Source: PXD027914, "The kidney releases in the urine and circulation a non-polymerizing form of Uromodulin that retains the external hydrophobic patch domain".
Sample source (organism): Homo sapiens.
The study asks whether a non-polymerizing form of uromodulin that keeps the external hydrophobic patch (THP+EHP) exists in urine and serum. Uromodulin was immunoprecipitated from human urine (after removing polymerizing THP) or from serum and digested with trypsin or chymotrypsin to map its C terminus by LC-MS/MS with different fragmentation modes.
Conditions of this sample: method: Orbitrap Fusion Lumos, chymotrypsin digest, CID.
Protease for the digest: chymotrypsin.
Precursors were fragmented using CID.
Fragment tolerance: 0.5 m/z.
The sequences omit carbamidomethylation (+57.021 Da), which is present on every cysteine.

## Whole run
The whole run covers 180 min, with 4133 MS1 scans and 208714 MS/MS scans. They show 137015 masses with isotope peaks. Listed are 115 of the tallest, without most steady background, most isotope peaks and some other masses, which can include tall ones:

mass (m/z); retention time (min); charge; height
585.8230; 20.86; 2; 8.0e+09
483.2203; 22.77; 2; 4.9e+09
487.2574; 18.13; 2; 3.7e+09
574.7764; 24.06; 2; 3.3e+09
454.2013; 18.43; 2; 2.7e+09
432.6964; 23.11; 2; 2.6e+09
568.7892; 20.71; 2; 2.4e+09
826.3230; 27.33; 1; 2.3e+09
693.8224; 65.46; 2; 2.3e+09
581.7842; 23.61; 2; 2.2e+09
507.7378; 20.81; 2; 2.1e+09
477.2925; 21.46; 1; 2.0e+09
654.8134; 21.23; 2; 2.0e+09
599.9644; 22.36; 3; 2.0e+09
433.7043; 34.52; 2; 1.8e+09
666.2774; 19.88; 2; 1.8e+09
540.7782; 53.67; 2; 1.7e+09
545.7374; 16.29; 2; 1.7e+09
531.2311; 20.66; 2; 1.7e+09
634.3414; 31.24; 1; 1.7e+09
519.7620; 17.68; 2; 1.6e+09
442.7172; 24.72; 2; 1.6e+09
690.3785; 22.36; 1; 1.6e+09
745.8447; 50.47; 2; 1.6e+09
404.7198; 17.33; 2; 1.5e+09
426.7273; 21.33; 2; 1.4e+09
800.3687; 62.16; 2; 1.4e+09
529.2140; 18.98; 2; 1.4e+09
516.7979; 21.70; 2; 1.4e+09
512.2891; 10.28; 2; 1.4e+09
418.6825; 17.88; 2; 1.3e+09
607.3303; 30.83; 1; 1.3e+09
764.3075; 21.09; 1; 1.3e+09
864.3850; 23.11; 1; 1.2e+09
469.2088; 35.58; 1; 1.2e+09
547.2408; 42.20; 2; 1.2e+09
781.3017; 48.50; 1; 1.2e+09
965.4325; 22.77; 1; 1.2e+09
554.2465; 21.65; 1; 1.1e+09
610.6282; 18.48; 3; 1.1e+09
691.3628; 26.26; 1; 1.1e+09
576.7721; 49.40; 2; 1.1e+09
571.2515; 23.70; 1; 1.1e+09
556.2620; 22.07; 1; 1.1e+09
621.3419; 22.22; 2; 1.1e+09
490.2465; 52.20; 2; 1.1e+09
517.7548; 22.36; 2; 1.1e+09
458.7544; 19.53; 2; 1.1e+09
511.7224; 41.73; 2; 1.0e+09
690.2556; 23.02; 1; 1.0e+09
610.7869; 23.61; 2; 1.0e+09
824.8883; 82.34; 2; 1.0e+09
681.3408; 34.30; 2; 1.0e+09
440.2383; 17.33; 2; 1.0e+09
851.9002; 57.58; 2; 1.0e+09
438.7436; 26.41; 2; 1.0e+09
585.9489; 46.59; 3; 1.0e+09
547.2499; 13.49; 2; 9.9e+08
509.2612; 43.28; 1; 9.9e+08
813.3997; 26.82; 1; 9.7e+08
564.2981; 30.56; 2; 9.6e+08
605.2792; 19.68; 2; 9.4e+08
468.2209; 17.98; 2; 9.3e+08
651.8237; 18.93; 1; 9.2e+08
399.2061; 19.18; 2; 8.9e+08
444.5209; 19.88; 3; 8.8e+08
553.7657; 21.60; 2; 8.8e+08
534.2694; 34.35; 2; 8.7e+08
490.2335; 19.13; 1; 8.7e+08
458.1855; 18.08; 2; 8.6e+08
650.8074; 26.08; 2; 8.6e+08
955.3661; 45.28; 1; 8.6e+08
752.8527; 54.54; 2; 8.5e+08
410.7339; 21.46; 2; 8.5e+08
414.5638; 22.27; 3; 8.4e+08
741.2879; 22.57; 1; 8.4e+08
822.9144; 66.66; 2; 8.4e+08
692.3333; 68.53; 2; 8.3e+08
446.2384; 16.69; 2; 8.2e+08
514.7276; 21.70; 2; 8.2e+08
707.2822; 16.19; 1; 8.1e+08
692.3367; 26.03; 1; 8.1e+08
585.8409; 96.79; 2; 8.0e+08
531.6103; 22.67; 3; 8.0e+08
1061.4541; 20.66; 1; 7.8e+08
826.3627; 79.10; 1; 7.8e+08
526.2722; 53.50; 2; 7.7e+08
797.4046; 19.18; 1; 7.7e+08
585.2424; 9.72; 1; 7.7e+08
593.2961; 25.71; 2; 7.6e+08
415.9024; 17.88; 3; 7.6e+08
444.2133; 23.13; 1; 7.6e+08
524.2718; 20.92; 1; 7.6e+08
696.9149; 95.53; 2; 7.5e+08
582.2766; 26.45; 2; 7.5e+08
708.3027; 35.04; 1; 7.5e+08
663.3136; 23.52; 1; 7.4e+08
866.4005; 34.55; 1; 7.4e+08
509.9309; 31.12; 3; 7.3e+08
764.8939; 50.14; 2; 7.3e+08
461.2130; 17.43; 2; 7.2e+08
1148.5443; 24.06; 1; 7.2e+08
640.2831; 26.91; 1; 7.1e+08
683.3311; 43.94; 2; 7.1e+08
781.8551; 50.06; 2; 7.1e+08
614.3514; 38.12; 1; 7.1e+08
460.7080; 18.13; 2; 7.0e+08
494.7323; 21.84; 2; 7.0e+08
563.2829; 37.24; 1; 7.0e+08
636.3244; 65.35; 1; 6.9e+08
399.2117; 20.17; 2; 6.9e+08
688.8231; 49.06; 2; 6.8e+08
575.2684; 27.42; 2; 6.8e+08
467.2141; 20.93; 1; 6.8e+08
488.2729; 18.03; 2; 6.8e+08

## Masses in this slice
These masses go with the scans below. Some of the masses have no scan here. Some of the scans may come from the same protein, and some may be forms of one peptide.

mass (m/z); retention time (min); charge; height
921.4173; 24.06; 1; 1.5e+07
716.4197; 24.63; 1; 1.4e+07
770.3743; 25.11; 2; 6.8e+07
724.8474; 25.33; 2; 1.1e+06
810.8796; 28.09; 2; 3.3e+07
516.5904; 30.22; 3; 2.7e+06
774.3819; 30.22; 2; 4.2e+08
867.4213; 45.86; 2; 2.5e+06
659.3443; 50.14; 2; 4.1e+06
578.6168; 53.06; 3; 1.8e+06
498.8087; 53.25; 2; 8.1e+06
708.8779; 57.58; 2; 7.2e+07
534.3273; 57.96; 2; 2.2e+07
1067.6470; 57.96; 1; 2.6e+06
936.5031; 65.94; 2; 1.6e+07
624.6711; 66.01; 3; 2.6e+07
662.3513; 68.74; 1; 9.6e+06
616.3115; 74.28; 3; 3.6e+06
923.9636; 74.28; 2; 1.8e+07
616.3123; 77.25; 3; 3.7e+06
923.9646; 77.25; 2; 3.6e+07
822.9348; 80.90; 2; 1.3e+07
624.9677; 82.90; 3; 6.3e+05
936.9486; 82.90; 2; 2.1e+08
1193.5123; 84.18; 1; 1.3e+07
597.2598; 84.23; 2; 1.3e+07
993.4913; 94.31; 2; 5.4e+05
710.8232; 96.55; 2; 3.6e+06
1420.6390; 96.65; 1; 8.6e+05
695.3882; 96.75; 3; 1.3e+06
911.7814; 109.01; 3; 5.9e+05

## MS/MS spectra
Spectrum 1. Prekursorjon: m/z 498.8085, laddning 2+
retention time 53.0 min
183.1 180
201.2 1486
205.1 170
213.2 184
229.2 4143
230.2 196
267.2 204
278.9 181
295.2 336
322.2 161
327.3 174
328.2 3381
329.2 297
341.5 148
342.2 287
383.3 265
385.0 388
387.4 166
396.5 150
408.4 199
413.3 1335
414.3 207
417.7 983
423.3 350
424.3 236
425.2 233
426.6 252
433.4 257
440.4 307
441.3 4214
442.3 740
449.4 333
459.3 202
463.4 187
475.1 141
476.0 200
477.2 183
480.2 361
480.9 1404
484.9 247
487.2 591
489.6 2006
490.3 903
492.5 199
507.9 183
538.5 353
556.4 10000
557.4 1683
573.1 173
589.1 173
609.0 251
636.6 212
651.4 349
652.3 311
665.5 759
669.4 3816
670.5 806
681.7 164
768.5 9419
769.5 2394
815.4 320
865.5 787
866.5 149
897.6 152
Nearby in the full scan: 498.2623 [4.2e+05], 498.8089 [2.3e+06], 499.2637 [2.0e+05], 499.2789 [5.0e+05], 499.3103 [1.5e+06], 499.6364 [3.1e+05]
Best candidate: VEVLPKAGAL (firm, 99%)
Labelled peaks:
201.2 → a(2)
229.2 → b(2)
328.2 → b(3)
385.0 → y(8)++
413.3 → a(4)
423.3 → b(4)-H2O
441.3 → b(4)
449.4 → y(9)++
459.3 → y(5)
489.6 → parent-H2O++
556.4 → y(6)
557.4 → y(6) M+1
669.4 → y(7)
670.5 → y(7) M+1
768.5 → y(8)
769.5 → y(8) M+1
865.5 → b(9)
866.5 → b(9) M+1

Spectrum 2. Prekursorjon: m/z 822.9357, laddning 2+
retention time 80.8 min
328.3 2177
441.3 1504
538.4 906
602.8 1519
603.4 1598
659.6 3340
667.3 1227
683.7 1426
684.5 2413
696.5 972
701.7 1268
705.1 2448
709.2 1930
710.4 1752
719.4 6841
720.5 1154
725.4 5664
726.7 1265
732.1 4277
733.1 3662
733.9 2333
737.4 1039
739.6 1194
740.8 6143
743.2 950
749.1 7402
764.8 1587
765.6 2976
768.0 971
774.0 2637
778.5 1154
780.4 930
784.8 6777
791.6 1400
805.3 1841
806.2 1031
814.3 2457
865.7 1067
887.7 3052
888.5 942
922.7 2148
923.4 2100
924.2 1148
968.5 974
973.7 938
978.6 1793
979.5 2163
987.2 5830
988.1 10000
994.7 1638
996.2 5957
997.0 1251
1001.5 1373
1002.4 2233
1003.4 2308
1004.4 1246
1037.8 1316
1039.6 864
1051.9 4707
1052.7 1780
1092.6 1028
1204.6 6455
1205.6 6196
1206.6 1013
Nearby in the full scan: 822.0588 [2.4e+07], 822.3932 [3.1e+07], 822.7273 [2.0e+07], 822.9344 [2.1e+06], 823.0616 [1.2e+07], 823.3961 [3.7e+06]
Against scan 1, the neutral mass is about 648.25 Da heavier. Recurring here: scan 1's b(3), b(4) and b(9). Shifted by that mass, divided by the ion's charge: scan 1's y(6) to 1204.6 (y(12) here), y(8)++ to 709.2 (y(14)++ here).
Best candidate: VEVLPKAGALNSNDAF (firm, 99%)
Labelled peaks:
328.3 → b(3)
441.3 → b(4)
538.4 → b(5)
659.6 → y(13)++
667.3 → y(6)
709.2 → y(14)++
719.4 → b(7)-H2O
737.4 → b(7)
740.8 → b(15)++
780.4 → y(7)
814.3 → parent-H2O++
865.7 → b(9)
978.6 → b(10)
979.5 → y(10)
1092.6 → b(11)
1204.6 → y(12)
1205.6 → y(12) M+1

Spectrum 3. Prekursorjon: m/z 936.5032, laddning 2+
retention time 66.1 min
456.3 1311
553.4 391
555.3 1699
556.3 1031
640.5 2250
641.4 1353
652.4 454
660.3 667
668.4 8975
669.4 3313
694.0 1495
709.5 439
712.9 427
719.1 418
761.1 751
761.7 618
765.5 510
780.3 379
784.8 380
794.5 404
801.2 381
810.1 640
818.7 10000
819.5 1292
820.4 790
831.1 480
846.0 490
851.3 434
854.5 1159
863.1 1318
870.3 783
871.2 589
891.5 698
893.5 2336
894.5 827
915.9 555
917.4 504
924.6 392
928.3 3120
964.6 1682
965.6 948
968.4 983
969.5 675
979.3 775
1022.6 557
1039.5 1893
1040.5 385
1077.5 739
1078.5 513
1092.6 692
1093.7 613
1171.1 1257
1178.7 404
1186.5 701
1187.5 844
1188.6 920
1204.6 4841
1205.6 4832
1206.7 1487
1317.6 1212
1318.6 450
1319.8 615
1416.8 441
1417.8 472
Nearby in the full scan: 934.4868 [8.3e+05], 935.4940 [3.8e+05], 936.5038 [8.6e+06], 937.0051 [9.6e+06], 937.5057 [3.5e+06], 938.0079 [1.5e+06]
Relative to scan 2, this peptide measures about 227.13 Da heavier. Recurring here: that scan's y(7) and y(12). Shifted by that mass: scan 2's b(3) to 555.3 (b(5) here), b(4) to 668.4 (b(6) here), b(5) to 765.5 (b(7) here), b(7) to 964.6 (b(9) here), b(9) to 1092.6 (b(11) here).
Best candidate: RAVEVLPKAGALNSNDAF (firm, 99%)
Labelled peaks:
456.3 → b(4)
553.4 → y(5)
555.3 → b(5)
640.5 → a(6)
668.4 → b(6)
669.4 → b(6) M+1
765.5 → b(7)
780.3 → y(7)
818.7 → b(16)++
851.3 → y(8)
893.5 → b(8)
894.5 → b(8) M+1
964.6 → b(9)
965.6 → b(9) M+1
1092.6 → b(11)
1186.5 → y(12)-H2O
1204.6 → y(12)
1317.6 → y(13)
1318.6 → y(13) M+1
1319.8 → b(13)
1416.8 → y(14)
1417.8 → y(14) M+1

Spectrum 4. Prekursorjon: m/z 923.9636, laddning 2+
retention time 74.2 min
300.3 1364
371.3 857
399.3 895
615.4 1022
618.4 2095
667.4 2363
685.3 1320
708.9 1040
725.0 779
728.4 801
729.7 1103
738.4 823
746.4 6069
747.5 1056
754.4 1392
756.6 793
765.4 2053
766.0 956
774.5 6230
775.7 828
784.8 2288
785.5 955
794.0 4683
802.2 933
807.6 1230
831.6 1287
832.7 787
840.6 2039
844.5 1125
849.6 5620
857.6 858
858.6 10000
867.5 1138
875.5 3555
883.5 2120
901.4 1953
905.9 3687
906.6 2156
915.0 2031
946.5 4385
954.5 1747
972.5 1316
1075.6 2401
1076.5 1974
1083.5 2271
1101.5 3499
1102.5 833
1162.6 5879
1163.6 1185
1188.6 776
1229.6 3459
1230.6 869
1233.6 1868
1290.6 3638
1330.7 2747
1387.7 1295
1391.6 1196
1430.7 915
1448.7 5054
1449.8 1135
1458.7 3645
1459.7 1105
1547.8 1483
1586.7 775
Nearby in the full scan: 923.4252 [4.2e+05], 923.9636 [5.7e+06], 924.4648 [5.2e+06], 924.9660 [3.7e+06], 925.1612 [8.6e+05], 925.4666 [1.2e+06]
Best candidate: LWVGTGASEAEKTGAQEL (firm, 99%)
Labelled peaks:
300.3 → b(2)
371.3 → a(3) or y(3)-H2O
399.3 → b(3)
615.4 → b(12)++
618.4 → y(6)
667.4 → b(7)-H2O
685.3 → b(7)
725.0 → y(15)++
728.4 → y(7)-H2O
746.4 → y(7)
747.5 → y(7) M+1
754.4 → b(8)-H2O
774.5 → y(16)++
794.0 → b(16)++
857.6 → y(8)-H2O
858.6 → b(17)++ or y(17)-H2O++
867.5 → y(17)++
875.5 → y(8)
883.5 → b(9)-H2O
901.4 → b(9)
915.0 → parent-H2O++
946.5 → y(9)
954.5 → b(10)-H2O
972.5 → b(10)
1075.6 → y(10)
1076.5 → y(10) M+1
1083.5 → b(11)-H2O
1101.5 → b(11)
1102.5 → b(11) M+1
1162.6 → y(11)
1163.6 → y(11) M+1
1229.6 → b(12)
1230.6 → b(12) M+1
1233.6 → y(12)
1290.6 → y(13)
1330.7 → b(13)
1387.7 → b(14)
1391.6 → y(14)
1430.7 → y(15)-H2O
1448.7 → y(15)
1449.8 → y(15) M+1
1458.7 → b(15)
1459.7 → b(15) M+1
1547.8 → y(16)
1586.7 → b(16)

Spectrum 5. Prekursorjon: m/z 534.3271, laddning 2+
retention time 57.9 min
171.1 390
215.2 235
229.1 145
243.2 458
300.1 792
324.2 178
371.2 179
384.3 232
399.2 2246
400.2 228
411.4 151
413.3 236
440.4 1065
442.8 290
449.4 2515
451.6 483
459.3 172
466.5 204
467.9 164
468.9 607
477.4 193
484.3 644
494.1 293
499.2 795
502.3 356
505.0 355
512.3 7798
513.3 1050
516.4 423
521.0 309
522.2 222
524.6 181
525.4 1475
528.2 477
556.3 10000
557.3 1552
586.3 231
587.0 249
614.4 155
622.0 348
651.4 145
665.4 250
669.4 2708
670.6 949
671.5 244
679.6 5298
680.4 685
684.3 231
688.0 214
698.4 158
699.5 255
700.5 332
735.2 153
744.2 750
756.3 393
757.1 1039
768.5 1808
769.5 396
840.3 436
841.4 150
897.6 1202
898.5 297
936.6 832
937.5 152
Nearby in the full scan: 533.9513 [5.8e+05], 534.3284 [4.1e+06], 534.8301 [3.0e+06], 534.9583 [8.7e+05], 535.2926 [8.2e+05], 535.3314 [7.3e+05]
Against scan 1, the neutral mass is about 71.04 Da heavier. Shared peaks include scan 1's y(6), y(7), y(8) and y(9)++. Moved by the same mass: scan 1's b(2) to 300.1 (b(3) here), b(3) to 399.2 (b(4) here), b(4) to 512.3 (b(5) here), b(9) to 936.6 (b(10) here).
Best candidate: AVEVLPKAGAL (firm, 98%)
Labelled peaks:
171.1 → b(2)
243.2 → y(3)-NH3
300.1 → b(3)
399.2 → b(4)
400.2 → b(4) M+1
440.4 → y(9)-H2O++
449.4 → y(9)++
484.3 → a(5)
512.3 → b(5)
513.3 → b(5) M+1
525.4 → parent-H2O++
556.3 → y(6)
557.3 → y(6) M+1
669.4 → y(7)
670.6 → y(7) M+1
768.5 → y(8)
769.5 → y(8) M+1
897.6 → y(9)
898.5 → y(9) M+1
936.6 → b(10)
937.5 → b(10) M+1

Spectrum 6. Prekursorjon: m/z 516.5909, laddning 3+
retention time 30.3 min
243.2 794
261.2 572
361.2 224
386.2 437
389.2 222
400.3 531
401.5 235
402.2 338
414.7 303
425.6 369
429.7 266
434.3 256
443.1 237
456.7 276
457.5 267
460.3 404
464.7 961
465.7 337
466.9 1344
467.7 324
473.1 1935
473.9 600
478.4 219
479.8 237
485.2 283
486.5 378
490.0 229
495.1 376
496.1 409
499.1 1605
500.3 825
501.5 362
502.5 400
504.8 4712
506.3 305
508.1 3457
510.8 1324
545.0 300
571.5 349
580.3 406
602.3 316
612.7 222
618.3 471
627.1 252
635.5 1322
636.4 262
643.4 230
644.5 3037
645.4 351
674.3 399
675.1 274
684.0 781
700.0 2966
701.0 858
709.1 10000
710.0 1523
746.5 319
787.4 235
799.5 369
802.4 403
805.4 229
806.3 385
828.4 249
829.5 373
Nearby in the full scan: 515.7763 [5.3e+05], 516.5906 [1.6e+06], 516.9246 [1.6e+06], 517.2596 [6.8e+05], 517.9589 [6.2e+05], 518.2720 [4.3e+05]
Against scan 4, the neutral mass is about 299.16 Da lighter. Shared peaks include scan 4's y(6) and y(7). Moved by the same mass, divided by the ion's charge: scan 4's b(7) to 386.2 (b(5) here), b(9) to 602.3 (b(7) here), b(11) to 802.4 (b(9) here), b(16)++ to 644.5 (b(14)++ here).
Best candidate: VGTGASEAEKTGAQEL (firm, 99%)
Labelled peaks:
243.2 → y(2)-H2O
261.2 → y(2)
386.2 → b(5)
389.2 → y(3)
460.3 → y(4)
510.8 → parent-H2O+++
580.3 → b(13)++
602.3 → b(7)
618.3 → y(6)
635.5 → b(14)-H2O++
644.5 → b(14)++
700.0 → b(15)-H2O++
709.1 → b(15)++
746.5 → y(7)
802.4 → b(9)

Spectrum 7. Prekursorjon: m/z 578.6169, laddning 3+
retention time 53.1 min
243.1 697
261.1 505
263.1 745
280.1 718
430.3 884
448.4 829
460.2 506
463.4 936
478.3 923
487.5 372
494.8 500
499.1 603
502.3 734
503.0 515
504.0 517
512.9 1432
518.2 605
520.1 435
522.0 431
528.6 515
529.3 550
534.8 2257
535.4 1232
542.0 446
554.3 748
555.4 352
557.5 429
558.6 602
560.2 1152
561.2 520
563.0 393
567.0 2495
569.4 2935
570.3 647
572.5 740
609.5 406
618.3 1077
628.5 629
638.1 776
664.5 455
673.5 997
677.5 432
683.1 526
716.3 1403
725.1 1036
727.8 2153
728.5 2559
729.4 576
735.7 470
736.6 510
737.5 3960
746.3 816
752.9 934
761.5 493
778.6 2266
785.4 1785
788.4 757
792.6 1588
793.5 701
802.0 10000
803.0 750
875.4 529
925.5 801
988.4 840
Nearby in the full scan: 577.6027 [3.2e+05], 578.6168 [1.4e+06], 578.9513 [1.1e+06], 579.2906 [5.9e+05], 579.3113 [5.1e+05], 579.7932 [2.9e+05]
Compared with scan 4, the neutral mass is about 113.08 Da lighter. Shared peaks include that scan's y(6), y(7), y(8) and y(15)++. Moved by the same mass, divided by the ion's charge: scan 4's b(9) to 788.4 (b(8) here), b(11) to 988.4 (b(10) here), b(16)++ to 737.5 (b(15)++ here).
Best candidate: WVGTGASEAEKTGAQEL (firm, 99%)
Labelled peaks:
243.1 → y(2)-H2O
261.1 → y(2)
430.3 → b(9)++
460.2 → y(4)
494.8 → b(10)++
554.3 → b(6)-H2O
555.4 → b(6)-H2O M+1
618.3 → y(6)
673.5 → b(14)++
725.1 → y(15)++
728.5 → b(15)-H2O++ or y(7)-H2O
737.5 → b(15)++
746.3 → y(7)
788.4 → b(8)
802.0 → b(16)++
875.4 → y(8)
988.4 → b(10)

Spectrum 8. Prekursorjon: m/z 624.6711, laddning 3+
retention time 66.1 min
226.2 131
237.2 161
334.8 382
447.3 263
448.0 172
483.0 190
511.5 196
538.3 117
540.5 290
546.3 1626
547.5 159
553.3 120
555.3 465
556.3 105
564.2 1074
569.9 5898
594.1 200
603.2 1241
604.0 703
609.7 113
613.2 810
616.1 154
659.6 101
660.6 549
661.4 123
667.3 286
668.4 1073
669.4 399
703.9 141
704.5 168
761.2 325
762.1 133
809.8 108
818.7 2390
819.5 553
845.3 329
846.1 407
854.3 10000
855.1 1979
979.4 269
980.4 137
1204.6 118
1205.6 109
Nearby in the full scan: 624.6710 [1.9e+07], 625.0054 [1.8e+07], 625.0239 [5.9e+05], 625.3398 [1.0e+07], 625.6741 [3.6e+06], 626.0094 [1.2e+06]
The same neutral mass as scan 3, in a different charge state and at about the same time. Recurring here: that scan's b(5), b(6), b(16)++ and y(12).
Best candidate: RAVEVLPKAGALNSNDAF (firm, 99%)
Labelled peaks:
334.8 → b(6)++
447.3 → b(8)++
555.3 → b(5)
556.3 → b(5) M+1
569.9 → b(17)+++
603.2 → y(12)++ or b(12)++
660.6 → b(13)++
667.3 → y(6)
668.4 → b(6)
669.4 → b(6) M+1
761.2 → b(15)++
818.7 → b(16)++
854.3 → b(17)++
979.4 → y(10)
980.4 → y(10) M+1
1204.6 → y(12)

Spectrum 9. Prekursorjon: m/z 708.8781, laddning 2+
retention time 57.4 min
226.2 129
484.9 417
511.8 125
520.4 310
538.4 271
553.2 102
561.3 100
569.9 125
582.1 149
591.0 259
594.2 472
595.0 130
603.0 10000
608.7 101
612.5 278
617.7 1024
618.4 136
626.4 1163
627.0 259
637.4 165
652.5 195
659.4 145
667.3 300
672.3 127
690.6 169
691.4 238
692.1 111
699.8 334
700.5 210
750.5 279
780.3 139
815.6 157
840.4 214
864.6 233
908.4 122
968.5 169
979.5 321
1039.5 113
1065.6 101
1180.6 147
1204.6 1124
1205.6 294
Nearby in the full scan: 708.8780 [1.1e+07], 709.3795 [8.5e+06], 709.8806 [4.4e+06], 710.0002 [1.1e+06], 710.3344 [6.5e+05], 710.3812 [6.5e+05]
Compared with scan 2, the neutral mass is about 228.12 Da lighter. The peaks in common include that scan's y(6), y(10) and y(12). Shifted by that mass, divided by the ion's charge: scan 2's b(9) to 637.4 (b(7) here), b(10) to 750.5 (b(8) here), b(11) to 864.6 (b(9) here), b(15)++ to 626.4 (b(13)++ here).
Best candidate: VLPKAGALNSNDAF (firm, 99%)
Labelled peaks:
538.4 → a(6)
553.2 → y(5)
591.0 → b(12)++
603.0 → y(12)++
617.7 → b(13)-H2O++ or b(13)-NH3++
626.4 → b(13)++
637.4 → b(7)
667.3 → y(6)
699.8 → parent-H2O++
750.5 → b(8)
864.6 → b(9)
979.5 → y(10)
1180.6 → b(12)
1204.6 → y(12)
1205.6 → y(12) M+1

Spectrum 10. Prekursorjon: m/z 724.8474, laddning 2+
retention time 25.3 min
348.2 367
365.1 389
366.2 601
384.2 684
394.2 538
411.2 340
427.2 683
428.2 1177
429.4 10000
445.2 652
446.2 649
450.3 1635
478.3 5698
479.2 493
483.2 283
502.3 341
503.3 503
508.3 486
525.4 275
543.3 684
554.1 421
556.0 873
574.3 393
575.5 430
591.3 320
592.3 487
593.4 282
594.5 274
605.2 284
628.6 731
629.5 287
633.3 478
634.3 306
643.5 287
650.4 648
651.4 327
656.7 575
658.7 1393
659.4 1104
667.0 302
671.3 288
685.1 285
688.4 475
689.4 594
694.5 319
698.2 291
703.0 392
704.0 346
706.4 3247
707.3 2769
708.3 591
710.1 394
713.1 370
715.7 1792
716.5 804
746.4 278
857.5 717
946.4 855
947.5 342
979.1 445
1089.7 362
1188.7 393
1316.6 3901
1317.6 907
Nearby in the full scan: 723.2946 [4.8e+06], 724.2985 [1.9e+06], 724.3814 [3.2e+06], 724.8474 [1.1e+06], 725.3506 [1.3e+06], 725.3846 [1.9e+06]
Best candidate: GTGASEAEKTGAQEL (tentative, 45%); alternatively other (tentative, 55%)
Labelled peaks:
429.4 → y(8)-H2O++
503.3 → b(6)
574.3 → b(7)
659.4 → b(14)++
715.7 → parent-H2O++
746.4 → y(7)
857.5 → y(8)-H2O
946.4 → y(9)
947.5 → y(9) M+1
1188.7 → b(13)

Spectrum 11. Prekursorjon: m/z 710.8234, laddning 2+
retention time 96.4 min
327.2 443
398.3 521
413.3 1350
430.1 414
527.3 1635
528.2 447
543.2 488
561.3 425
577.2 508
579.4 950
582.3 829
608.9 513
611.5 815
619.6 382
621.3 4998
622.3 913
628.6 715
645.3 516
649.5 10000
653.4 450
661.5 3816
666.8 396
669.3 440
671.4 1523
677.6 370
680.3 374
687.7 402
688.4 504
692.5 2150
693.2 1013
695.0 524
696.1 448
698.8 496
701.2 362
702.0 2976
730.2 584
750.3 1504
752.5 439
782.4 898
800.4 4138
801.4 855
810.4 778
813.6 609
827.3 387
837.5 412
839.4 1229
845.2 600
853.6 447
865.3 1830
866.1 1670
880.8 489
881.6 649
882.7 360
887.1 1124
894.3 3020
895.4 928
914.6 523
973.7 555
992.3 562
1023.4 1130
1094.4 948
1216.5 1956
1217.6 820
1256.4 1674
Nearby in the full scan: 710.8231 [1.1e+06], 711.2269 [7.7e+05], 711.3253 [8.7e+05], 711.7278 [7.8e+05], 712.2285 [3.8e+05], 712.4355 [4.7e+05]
Best candidate: VQVAEGSEPDGFW (firm, 99%)
Labelled peaks:
327.2 → b(3)
398.3 → b(4)
527.3 → b(5)
528.2 → b(5) M+1
621.3 → y(5)
622.3 → y(5) M+1
653.4 → b(7)-H2O
671.4 → b(7)
702.0 → parent-H2O++
750.3 → y(6)
782.4 → b(8)-H2O
800.4 → b(8)
801.4 → b(8) M+1
894.3 → y(8)
895.4 → y(8) M+1
1023.4 → y(9)
1094.4 → y(10)
1216.5 → b(12)
1217.6 → b(12) M+1

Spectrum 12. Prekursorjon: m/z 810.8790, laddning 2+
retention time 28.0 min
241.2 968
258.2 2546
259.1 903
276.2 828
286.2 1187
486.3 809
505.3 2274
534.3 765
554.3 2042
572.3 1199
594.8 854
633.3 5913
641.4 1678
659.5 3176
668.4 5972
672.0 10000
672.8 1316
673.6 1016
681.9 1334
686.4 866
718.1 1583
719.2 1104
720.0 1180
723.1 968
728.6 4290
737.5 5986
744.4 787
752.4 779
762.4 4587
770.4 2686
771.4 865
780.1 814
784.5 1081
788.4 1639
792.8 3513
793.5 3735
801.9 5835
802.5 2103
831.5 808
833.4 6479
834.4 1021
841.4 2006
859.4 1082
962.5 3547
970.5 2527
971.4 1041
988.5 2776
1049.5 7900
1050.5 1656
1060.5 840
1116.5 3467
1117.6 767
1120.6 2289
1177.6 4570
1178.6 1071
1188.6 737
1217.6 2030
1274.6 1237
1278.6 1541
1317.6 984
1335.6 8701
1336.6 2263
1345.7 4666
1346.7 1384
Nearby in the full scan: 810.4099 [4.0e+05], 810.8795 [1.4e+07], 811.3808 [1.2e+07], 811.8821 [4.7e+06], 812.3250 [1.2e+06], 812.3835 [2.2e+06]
Compared with scan 7, this peptide measures about 113.09 Da lighter. The peaks in common include scan 7's b(8), b(10), b(14)++ and b(15)++. Moved by the same mass, divided by the ion's charge: scan 7's y(6) to 505.3 (y(5) here), y(7) to 633.3 (y(6) here), y(8) to 762.4 (y(7) here), y(15)++ to 668.4 (y(14)++ here).
Best candidate: WVGTGASEAEKTGAQE (firm, 99%)
Labelled peaks:
258.2 → a(2) or y(2)-H2O
276.2 → y(2)
286.2 → b(2)
505.3 → y(5)
554.3 → b(6)-H2O
572.3 → b(6)
633.3 → y(6)
641.4 → b(7)-H2O
659.5 → b(7)
668.4 → y(14)++
673.6 → b(14)++
718.1 → y(15)++
737.5 → b(15)++
744.4 → y(7)-H2O
762.4 → y(7)
770.4 → b(8)-H2O
771.4 → b(8)-H2O M+1
788.4 → b(8)
801.9 → parent-H2O++
831.5 → a(9)
833.4 → y(8)
834.4 → y(8) M+1
841.4 → b(9)-H2O
859.4 → b(9)
962.5 → y(9)
970.5 → b(10)-H2O
971.4 → b(10)-H2O M+1
988.5 → b(10)
1049.5 → y(10)
1050.5 → y(10) M+1
1116.5 → b(11)
1117.6 → b(11) M+1
1120.6 → y(11)
1177.6 → y(12)
1178.6 → y(12) M+1
1217.6 → b(12)
1274.6 → b(13)
1278.6 → y(13)
1317.6 → y(14)-H2O
1335.6 → y(14)
1336.6 → y(14) M+1
1345.7 → b(14)
1346.7 → b(14) M+1

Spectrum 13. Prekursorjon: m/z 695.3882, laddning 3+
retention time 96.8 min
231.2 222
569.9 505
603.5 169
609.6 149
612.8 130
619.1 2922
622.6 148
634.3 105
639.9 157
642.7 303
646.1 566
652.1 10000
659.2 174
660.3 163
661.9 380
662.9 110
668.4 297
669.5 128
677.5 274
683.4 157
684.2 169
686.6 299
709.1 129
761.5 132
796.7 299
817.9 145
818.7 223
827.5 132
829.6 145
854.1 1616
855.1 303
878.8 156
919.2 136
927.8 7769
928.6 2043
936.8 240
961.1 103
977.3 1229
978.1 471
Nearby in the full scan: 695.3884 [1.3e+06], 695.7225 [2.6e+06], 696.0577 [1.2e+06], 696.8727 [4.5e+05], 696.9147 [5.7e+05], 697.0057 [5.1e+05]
Against scan 8, the neutral mass is about 212.15 Da heavier. Shared peaks include that scan's b(6), b(16)++, b(17)++ and b(17)+++.
Best candidate: RAVEVLPKAGALNSNDAFVL (good, 90%)
Labelled peaks:
231.2 → y(2)
569.9 → b(17)+++
619.1 → b(18)+++
668.4 → b(6)
669.5 → b(6) M+1
818.7 → b(16)++
854.1 → b(17)++
927.8 → b(18)++
977.3 → b(19)++

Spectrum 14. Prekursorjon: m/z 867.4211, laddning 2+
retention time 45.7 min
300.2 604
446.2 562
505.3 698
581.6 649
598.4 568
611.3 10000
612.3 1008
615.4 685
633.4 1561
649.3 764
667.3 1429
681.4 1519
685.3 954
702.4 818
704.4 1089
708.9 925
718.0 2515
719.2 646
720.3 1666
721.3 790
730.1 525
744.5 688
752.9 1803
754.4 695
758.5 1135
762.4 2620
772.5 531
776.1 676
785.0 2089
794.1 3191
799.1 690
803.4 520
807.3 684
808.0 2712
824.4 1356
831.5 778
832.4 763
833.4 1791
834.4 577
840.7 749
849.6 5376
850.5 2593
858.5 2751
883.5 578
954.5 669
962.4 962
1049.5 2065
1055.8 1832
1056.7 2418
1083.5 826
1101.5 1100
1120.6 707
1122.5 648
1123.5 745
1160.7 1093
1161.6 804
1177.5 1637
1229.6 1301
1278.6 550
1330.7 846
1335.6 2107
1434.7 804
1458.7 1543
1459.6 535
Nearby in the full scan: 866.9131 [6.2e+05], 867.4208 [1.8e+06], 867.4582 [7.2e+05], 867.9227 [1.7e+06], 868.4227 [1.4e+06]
Compared with scan 12, this peptide measures about 113.08 Da heavier. Shared peaks include scan 12's y(8), y(9), y(10), y(11), y(12), y(13), y(14) and y(15)++. Moved by the same mass: that scan's b(6) to 685.3 (b(7) here), b(7) to 772.5 (b(8) here), b(10) to 1101.5 (b(11) here), b(11) to 1229.6 (b(12) here), b(12) to 1330.7 (b(13) here).
Best candidate: LWVGTGASEAEKTGAQE (firm, 99%)
Labelled peaks:
300.2 → b(2)
505.3 → y(5)
633.4 → y(6)
667.3 → b(7)-H2O
685.3 → b(7)
708.9 → y(15)-H2O++
718.0 → y(15)++
754.4 → b(8)-H2O
762.4 → y(7)
772.5 → b(8)
794.1 → b(16)++
833.4 → y(8)
834.4 → y(8) M+1
858.5 → parent-H2O++
883.5 → b(9)-H2O
954.5 → b(10)-H2O
962.4 → y(9)
1049.5 → y(10)
1083.5 → b(11)-H2O
1101.5 → b(11)
1120.6 → y(11)
1177.5 → y(12)
1229.6 → b(12)
1278.6 → y(13)
1330.7 → b(13)
1335.6 → y(14)
1434.7 → y(15)
1458.7 → b(15)
1459.6 → b(15) M+1

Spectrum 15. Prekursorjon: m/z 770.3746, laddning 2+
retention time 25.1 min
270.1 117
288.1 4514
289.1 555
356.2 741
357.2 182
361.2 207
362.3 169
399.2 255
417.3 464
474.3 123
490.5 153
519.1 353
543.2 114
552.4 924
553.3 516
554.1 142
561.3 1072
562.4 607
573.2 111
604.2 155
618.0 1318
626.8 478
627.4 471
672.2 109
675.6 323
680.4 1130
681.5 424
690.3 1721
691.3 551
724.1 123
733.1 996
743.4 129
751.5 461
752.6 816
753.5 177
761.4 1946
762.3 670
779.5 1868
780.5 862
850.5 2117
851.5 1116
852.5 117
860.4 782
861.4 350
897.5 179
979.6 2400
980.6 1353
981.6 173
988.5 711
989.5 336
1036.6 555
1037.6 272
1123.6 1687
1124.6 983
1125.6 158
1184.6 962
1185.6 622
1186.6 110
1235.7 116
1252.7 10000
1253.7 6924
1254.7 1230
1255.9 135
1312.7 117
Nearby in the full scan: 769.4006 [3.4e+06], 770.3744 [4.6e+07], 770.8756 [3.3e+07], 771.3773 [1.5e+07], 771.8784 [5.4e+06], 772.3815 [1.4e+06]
Best candidate: RAQPVQVAEGSEPDG (firm, 99%)
Labelled peaks:
288.1 → y(3)
356.2 → b(3)
357.2 → b(3) M+1
399.2 → y(4)-H2O
417.3 → y(4)
552.4 → b(5)
561.3 → y(6)
618.0 → b(12)-H2O++
680.4 → b(6)
681.5 → b(6) M+1
690.3 → y(7)
691.3 → y(7) M+1
733.1 → b(14)++
751.5 → a(7)
779.5 → b(7)
780.5 → b(7) M+1
850.5 → b(8)
851.5 → b(8) M+1
860.4 → y(9)
861.4 → y(9) M+1
979.6 → b(9)
980.6 → b(9) M+1
988.5 → y(10)
989.5 → y(10) M+1
1036.6 → b(10)
1037.6 → b(10) M+1
1123.6 → b(11)
1124.6 → b(11) M+1
1184.6 → y(12)
1185.6 → y(12) M+1
1252.7 → b(12)
1253.7 → b(12) M+1

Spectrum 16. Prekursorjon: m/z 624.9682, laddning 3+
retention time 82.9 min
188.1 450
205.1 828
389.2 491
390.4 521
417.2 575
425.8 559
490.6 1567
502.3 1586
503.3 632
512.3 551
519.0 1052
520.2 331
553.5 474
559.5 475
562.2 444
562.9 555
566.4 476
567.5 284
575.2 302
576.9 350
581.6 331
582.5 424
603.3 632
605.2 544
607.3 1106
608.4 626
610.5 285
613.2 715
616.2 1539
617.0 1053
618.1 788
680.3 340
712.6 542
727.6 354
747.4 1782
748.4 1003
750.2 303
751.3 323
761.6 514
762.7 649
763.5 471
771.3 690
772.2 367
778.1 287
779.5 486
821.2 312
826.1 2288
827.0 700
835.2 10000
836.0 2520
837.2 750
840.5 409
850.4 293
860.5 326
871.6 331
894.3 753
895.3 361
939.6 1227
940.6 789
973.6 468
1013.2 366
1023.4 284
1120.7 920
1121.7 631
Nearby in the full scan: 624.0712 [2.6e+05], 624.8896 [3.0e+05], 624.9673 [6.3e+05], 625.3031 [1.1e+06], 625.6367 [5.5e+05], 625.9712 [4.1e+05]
Against scan 15, the neutral mass is about 333.15 Da heavier. Shared peaks include scan 15's b(6), b(7) and b(8). Moved by the same mass: scan 15's y(4) to 750.2 (y(6) here), y(6) to 894.3 (y(8) here), y(7) to 1023.4 (y(9) here).
Best candidate: RAQPVQVAEGSEPDGFW (firm, 99%)
Labelled peaks:
205.1 → y(1)
425.8 → b(8)++
490.6 → b(9)++
519.0 → b(10)++
603.3 → y(5)-H2O
680.3 → b(6)
750.2 → y(6)
779.5 → b(7)
826.1 → b(16)-H2O++
835.2 → b(16)++
850.4 → b(8)
894.3 → y(8)
895.3 → y(8) M+1
1023.4 → y(9)

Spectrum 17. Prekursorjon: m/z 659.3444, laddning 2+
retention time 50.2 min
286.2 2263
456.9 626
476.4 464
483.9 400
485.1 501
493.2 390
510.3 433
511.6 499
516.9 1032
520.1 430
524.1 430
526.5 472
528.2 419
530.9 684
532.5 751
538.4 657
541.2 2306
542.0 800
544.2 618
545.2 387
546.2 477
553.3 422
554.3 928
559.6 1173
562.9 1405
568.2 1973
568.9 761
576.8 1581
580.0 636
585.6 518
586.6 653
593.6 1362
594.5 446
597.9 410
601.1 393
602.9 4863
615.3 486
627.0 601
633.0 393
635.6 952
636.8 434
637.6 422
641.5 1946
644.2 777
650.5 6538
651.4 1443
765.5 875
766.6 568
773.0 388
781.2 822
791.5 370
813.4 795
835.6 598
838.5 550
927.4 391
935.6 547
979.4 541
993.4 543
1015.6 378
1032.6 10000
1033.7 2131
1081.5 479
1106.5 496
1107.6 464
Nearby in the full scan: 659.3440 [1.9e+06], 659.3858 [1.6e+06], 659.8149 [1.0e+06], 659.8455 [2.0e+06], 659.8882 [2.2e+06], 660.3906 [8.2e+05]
Compared with scan 9, the neutral mass is about 99.07 Da lighter. Recurring here: that scan's y(5), y(10) and y(12)++. Moved by the same mass, divided by the ion's charge: scan 9's b(7) to 538.4 (b(6) here), b(9) to 765.5 (b(8) here), b(12) to 1081.5 (b(11) here), b(13)++ to 576.8 (b(12)++ here).
Best candidate: LPKAGALNSNDAF (firm, 99%)
Labelled peaks:
538.4 → b(6)
553.3 → y(5)
554.3 → y(11)++
576.8 → b(12)++
602.9 → y(12)++
650.5 → parent-H2O++
765.5 → b(8)
835.6 → b(9)-NH3
979.4 → y(10)
1081.5 → b(11)

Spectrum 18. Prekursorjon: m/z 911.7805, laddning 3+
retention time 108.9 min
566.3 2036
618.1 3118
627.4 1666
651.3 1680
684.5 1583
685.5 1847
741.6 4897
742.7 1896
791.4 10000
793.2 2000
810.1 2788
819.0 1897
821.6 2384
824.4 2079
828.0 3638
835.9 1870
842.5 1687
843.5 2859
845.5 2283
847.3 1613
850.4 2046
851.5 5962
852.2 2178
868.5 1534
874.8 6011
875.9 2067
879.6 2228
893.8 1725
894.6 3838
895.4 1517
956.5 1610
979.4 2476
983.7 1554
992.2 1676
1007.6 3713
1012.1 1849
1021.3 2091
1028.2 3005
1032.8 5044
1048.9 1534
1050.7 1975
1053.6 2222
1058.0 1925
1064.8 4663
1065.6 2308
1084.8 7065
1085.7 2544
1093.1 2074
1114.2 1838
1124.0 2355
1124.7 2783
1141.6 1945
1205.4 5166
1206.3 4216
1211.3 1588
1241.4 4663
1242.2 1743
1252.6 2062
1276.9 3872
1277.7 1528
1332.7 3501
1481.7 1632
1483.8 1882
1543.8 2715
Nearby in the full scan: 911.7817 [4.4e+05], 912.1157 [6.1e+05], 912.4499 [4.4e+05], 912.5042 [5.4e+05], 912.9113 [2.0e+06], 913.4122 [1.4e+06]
Compared with scan 15, the neutral mass is about 1193.59 Da heavier. Shared peaks include that scan's b(8) and b(9). Shifted by that mass: scan 15's y(3) to 1481.7 (y(14) here).
Best candidate: RAQPVQVAEGSEPDGFWEALGGKAAY (firm, 99%)
Labelled peaks:
566.3 → y(6)
741.6 → y(14)++
828.0 → b(24)+++
850.4 → b(8)
851.5 → b(25)+++
879.6 → y(9)
979.4 → b(9)
983.7 → b(18)-H2O++
1028.2 → b(19)++
1084.8 → b(20)++
1205.4 → b(23)++
1241.4 → b(24)++
1252.6 → b(12) or y(12)-NH3
1276.9 → b(25)++
1481.7 → y(14)

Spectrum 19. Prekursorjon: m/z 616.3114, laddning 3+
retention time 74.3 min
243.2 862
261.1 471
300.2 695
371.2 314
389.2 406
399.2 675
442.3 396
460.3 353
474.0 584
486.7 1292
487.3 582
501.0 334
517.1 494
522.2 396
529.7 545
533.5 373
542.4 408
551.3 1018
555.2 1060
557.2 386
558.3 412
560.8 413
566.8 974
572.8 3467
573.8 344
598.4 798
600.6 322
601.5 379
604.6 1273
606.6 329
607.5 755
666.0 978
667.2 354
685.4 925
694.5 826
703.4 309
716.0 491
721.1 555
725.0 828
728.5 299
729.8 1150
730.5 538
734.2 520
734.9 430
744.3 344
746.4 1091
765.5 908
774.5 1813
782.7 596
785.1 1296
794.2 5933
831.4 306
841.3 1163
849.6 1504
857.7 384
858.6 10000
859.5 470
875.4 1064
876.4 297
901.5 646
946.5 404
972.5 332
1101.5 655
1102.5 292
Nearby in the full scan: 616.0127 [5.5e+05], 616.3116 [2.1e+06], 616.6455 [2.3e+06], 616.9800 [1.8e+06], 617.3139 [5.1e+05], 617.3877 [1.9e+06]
The same neutral mass as scan 4, at another charge and at about the same time. The peaks in common include scan 4's b(10), b(11), b(16)++, y(7), y(8), y(9), y(15)++ and y(16)++.
Best candidate: LWVGTGASEAEKTGAQEL (firm, 99%)
Labelled peaks:
243.2 → y(2)-H2O
261.1 → y(2)
300.2 → b(2)
389.2 → y(3)
399.2 → b(3)
460.3 → y(4)
486.7 → b(10)++
551.3 → b(11)++
557.2 → b(5)
572.8 → y(11)-H2O++
666.0 → b(13)++
685.4 → b(7)
694.5 → b(14)++
725.0 → y(15)++
728.5 → y(7)-H2O
729.8 → b(15)++
746.4 → y(7)
765.5 → y(16)-H2O++
774.5 → y(16)++
785.1 → b(16)-H2O++
794.2 → b(16)++
849.6 → b(17)-H2O++
858.6 → b(17)++
875.4 → y(8)
876.4 → y(8) M+1
901.5 → b(9)
946.5 → y(9)
972.5 → b(10)
1101.5 → b(11)
1102.5 → b(11) M+1

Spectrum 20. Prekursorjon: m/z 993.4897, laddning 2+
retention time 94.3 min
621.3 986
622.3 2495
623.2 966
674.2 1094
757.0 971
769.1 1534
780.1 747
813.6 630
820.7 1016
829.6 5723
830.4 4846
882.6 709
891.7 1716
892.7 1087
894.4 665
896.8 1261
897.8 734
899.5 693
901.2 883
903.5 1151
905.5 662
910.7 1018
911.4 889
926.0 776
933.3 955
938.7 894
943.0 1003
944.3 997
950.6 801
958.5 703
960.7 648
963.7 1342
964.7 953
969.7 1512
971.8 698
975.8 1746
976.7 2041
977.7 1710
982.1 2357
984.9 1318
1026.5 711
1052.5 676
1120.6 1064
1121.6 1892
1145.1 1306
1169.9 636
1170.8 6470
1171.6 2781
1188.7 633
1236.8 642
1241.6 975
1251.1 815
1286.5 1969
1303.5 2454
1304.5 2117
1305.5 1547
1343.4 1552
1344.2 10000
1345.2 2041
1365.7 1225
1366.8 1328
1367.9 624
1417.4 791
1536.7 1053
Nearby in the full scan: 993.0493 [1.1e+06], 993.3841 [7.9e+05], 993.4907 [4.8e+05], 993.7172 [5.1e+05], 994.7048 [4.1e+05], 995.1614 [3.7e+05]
Compared with scan 11, this peptide measures about 565.33 Da heavier. Shared peaks include that scan's y(5) and y(8). Moved by the same mass: that scan's b(4) to 963.7 (b(9) here), b(7) to 1236.8 (b(12) here), b(8) to 1365.7 (b(13) here).
Best candidate: LRAQPVQVAEGSEPDGFW (fair, 65%); alternatively other (speculative, 35%)
Labelled peaks:
621.3 → y(5)
894.4 → y(8)
963.7 → b(9)
964.7 → b(9) M+1
1236.8 → b(12)
1303.5 → y(12)-H2O
1304.5 → y(12)-H2O M+1
1365.7 → b(13)

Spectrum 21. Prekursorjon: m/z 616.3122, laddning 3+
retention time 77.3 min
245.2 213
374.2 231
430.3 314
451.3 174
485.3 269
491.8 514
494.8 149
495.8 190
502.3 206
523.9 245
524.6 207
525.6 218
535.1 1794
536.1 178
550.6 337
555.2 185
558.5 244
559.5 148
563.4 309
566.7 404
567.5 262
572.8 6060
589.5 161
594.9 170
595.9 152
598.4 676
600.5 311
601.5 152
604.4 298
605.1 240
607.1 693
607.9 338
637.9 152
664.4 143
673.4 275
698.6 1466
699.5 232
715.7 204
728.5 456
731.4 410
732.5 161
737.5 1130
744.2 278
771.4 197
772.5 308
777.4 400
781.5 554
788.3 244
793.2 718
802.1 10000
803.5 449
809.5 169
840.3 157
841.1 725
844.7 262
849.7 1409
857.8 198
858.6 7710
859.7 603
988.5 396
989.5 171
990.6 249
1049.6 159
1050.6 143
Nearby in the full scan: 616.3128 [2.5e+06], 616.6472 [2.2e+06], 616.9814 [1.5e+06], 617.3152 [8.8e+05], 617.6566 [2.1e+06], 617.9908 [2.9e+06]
Compared with scan 7, this peptide measures about 113.09 Da heavier. The peaks in common include that scan's b(8), b(14)++, b(15)++ and b(16)++. Shifted by that mass, divided by the ion's charge: that scan's y(2) to 374.2 (y(3) here), y(6) to 731.4 (y(7) here), y(15)++ to 781.5 (y(16)++ here).
Best candidate: WVGTGASEAEKTGAQELL (firm, 99%)
Labelled peaks:
245.2 → y(2)
374.2 → y(3)
485.3 → y(4)-NH3
502.3 → y(4)
673.4 → b(14)++
731.4 → y(7)
732.5 → y(7) M+1
737.5 → b(15)++
781.5 → y(16)++
788.3 → b(8)
802.1 → b(16)++
849.7 → b(17)-H2O++
858.6 → b(17)++

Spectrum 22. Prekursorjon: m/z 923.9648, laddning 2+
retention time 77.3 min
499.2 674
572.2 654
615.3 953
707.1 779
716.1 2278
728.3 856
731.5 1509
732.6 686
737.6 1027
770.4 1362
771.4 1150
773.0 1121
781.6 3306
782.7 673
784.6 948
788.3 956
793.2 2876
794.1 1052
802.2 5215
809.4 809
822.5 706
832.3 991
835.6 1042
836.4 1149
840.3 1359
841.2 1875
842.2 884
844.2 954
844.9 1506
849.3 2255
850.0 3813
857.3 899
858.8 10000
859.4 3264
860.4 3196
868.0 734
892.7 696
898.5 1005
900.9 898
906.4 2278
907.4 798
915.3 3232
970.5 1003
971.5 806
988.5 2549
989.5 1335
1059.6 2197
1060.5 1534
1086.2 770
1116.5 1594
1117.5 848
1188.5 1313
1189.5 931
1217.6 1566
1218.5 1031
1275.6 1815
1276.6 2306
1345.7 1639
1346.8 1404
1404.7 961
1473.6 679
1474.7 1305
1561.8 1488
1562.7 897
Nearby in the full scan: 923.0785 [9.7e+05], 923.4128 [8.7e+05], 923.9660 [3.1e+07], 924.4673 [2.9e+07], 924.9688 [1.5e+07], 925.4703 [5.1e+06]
The same neutral mass as scan 21, at another charge and at about the same time. The peaks in common include that scan's b(8), b(16)++, b(17)++, y(7) and y(16)++.
Best candidate: WVGTGASEAEKTGAQELL (firm, 99%)
Labelled peaks:
572.2 → b(6)
731.5 → y(7)
732.6 → y(7) M+1
770.4 → b(8)-H2O
781.6 → y(16)++
788.3 → b(8)
802.2 → b(16)++
858.8 → b(17)++
859.4 → b(9) or y(8)
915.3 → parent-H2O++
970.5 → y(9)-H2O or b(10)-H2O
988.5 → b(10) or y(9)
1059.6 → y(10)
1060.5 → y(10) M+1
1116.5 → b(11)
1117.5 → b(11) M+1
1188.5 → y(11)
1189.5 → y(11) M+1
1217.6 → b(12)
1218.5 → b(12) M+1
1275.6 → y(12)
1345.7 → b(14)
1473.6 → b(15)
1561.8 → y(16)
1562.7 → y(16) M+1

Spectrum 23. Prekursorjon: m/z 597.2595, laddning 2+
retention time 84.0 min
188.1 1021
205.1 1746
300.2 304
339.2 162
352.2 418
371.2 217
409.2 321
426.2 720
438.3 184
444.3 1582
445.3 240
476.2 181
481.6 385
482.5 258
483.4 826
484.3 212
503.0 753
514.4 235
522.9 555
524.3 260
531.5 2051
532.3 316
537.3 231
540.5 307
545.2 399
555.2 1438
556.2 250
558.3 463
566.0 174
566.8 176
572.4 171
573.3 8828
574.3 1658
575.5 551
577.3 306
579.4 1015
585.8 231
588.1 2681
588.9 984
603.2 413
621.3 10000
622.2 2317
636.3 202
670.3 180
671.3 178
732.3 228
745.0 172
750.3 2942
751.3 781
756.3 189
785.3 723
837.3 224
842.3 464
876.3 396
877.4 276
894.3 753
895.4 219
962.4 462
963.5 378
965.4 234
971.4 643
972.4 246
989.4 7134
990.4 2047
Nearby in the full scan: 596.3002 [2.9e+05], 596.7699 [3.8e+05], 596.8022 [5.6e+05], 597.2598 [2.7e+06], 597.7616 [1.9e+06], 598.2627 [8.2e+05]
Compared with scan 11, the neutral mass is about 227.13 Da lighter. Shared peaks include that scan's y(5), y(6) and y(8). Shifted by that mass: that scan's b(5) to 300.2 (b(3) here), b(7) to 444.3 (b(5) here), b(8) to 573.3 (b(6) here), b(12) to 989.4 (b(10) here).
Best candidate: VAEGSEPDGFW (firm, 99%)
Labelled peaks:
188.1 → y(1)-NH3
205.1 → y(1)
300.2 → b(3)
339.2 → b(4)-H2O
352.2 → y(2)
409.2 → y(3)
426.2 → b(5)-H2O
444.3 → b(5)
445.3 → b(5) M+1
524.3 → y(4)
555.2 → b(6)-H2O
556.2 → b(6)-H2O M+1
573.3 → b(6)
574.3 → b(6) M+1
588.1 → parent-H2O++
603.2 → y(5)-H2O
621.3 → y(5)
622.2 → y(5) M+1
670.3 → b(7)
732.3 → y(6)-H2O
750.3 → y(6)
751.3 → y(6) M+1
785.3 → b(8)
837.3 → y(7)
842.3 → b(9)
876.3 → y(8)-H2O
877.4 → y(8)-H2O M+1
894.3 → y(8)
895.4 → y(8) M+1
971.4 → b(10)-H2O
972.4 → b(10)-H2O M+1
989.4 → b(10)
990.4 → b(10) M+1

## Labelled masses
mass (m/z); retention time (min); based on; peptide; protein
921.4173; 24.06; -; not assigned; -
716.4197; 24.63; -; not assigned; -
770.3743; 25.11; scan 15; RAQPVQVAEGSEPDG; GSN
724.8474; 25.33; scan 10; GTGASEAEKTGAQEL (only a guess); GSN, if the peptide is right
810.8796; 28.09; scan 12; WVGTGASEAEKTGAQE; GSN
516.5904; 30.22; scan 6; VGTGASEAEKTGAQEL; GSN
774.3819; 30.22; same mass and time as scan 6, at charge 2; VGTGASEAEKTGAQEL; GSN
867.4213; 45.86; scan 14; LWVGTGASEAEKTGAQE; GSN
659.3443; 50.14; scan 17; LPKAGALNSNDAF; GSN
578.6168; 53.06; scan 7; WVGTGASEAEKTGAQEL; GSN
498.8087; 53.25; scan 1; VEVLPKAGAL; GSN
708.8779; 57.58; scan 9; VLPKAGALNSNDAF; GSN
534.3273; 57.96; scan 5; AVEVLPKAGAL; GSN
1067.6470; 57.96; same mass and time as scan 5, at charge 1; AVEVLPKAGAL; GSN
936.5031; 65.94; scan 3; RAVEVLPKAGALNSNDAF; GSN
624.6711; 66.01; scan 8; RAVEVLPKAGALNSNDAF; GSN
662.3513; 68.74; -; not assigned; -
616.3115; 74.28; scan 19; LWVGTGASEAEKTGAQEL; GSN
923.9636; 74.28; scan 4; LWVGTGASEAEKTGAQEL; GSN
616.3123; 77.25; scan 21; WVGTGASEAEKTGAQELL; GSN
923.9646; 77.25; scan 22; WVGTGASEAEKTGAQELL; GSN
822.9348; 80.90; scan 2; VEVLPKAGALNSNDAF; GSN
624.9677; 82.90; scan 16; RAQPVQVAEGSEPDGFW; GSN
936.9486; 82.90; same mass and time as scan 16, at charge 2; RAQPVQVAEGSEPDGFW; GSN
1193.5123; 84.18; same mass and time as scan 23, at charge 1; VAEGSEPDGFW; GSN
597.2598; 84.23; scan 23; VAEGSEPDGFW; GSN
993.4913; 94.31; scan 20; LRAQPVQVAEGSEPDGFW (uncertain); GSN, if the peptide is right
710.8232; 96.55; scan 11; VQVAEGSEPDGFW; GSN
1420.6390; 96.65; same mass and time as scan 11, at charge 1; VQVAEGSEPDGFW; GSN
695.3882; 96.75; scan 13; RAVEVLPKAGALNSNDAFVL; GSN
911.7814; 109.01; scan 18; RAQPVQVAEGSEPDGFWEALGGKAAY; GSN

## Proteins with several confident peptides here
- Scans 1, 2, 3, 4, 5, 6, 7, 8, 9, 11, 12, 13, 14, 15, 16, 17, 18, 19, 21, 22 and 23: 18 peptides of Gelsolin (GSN, P06396). These scans cover residues 577-596, 604-622 and 626-651 of its 782 residues. Scans 10 and 20 may belong here too.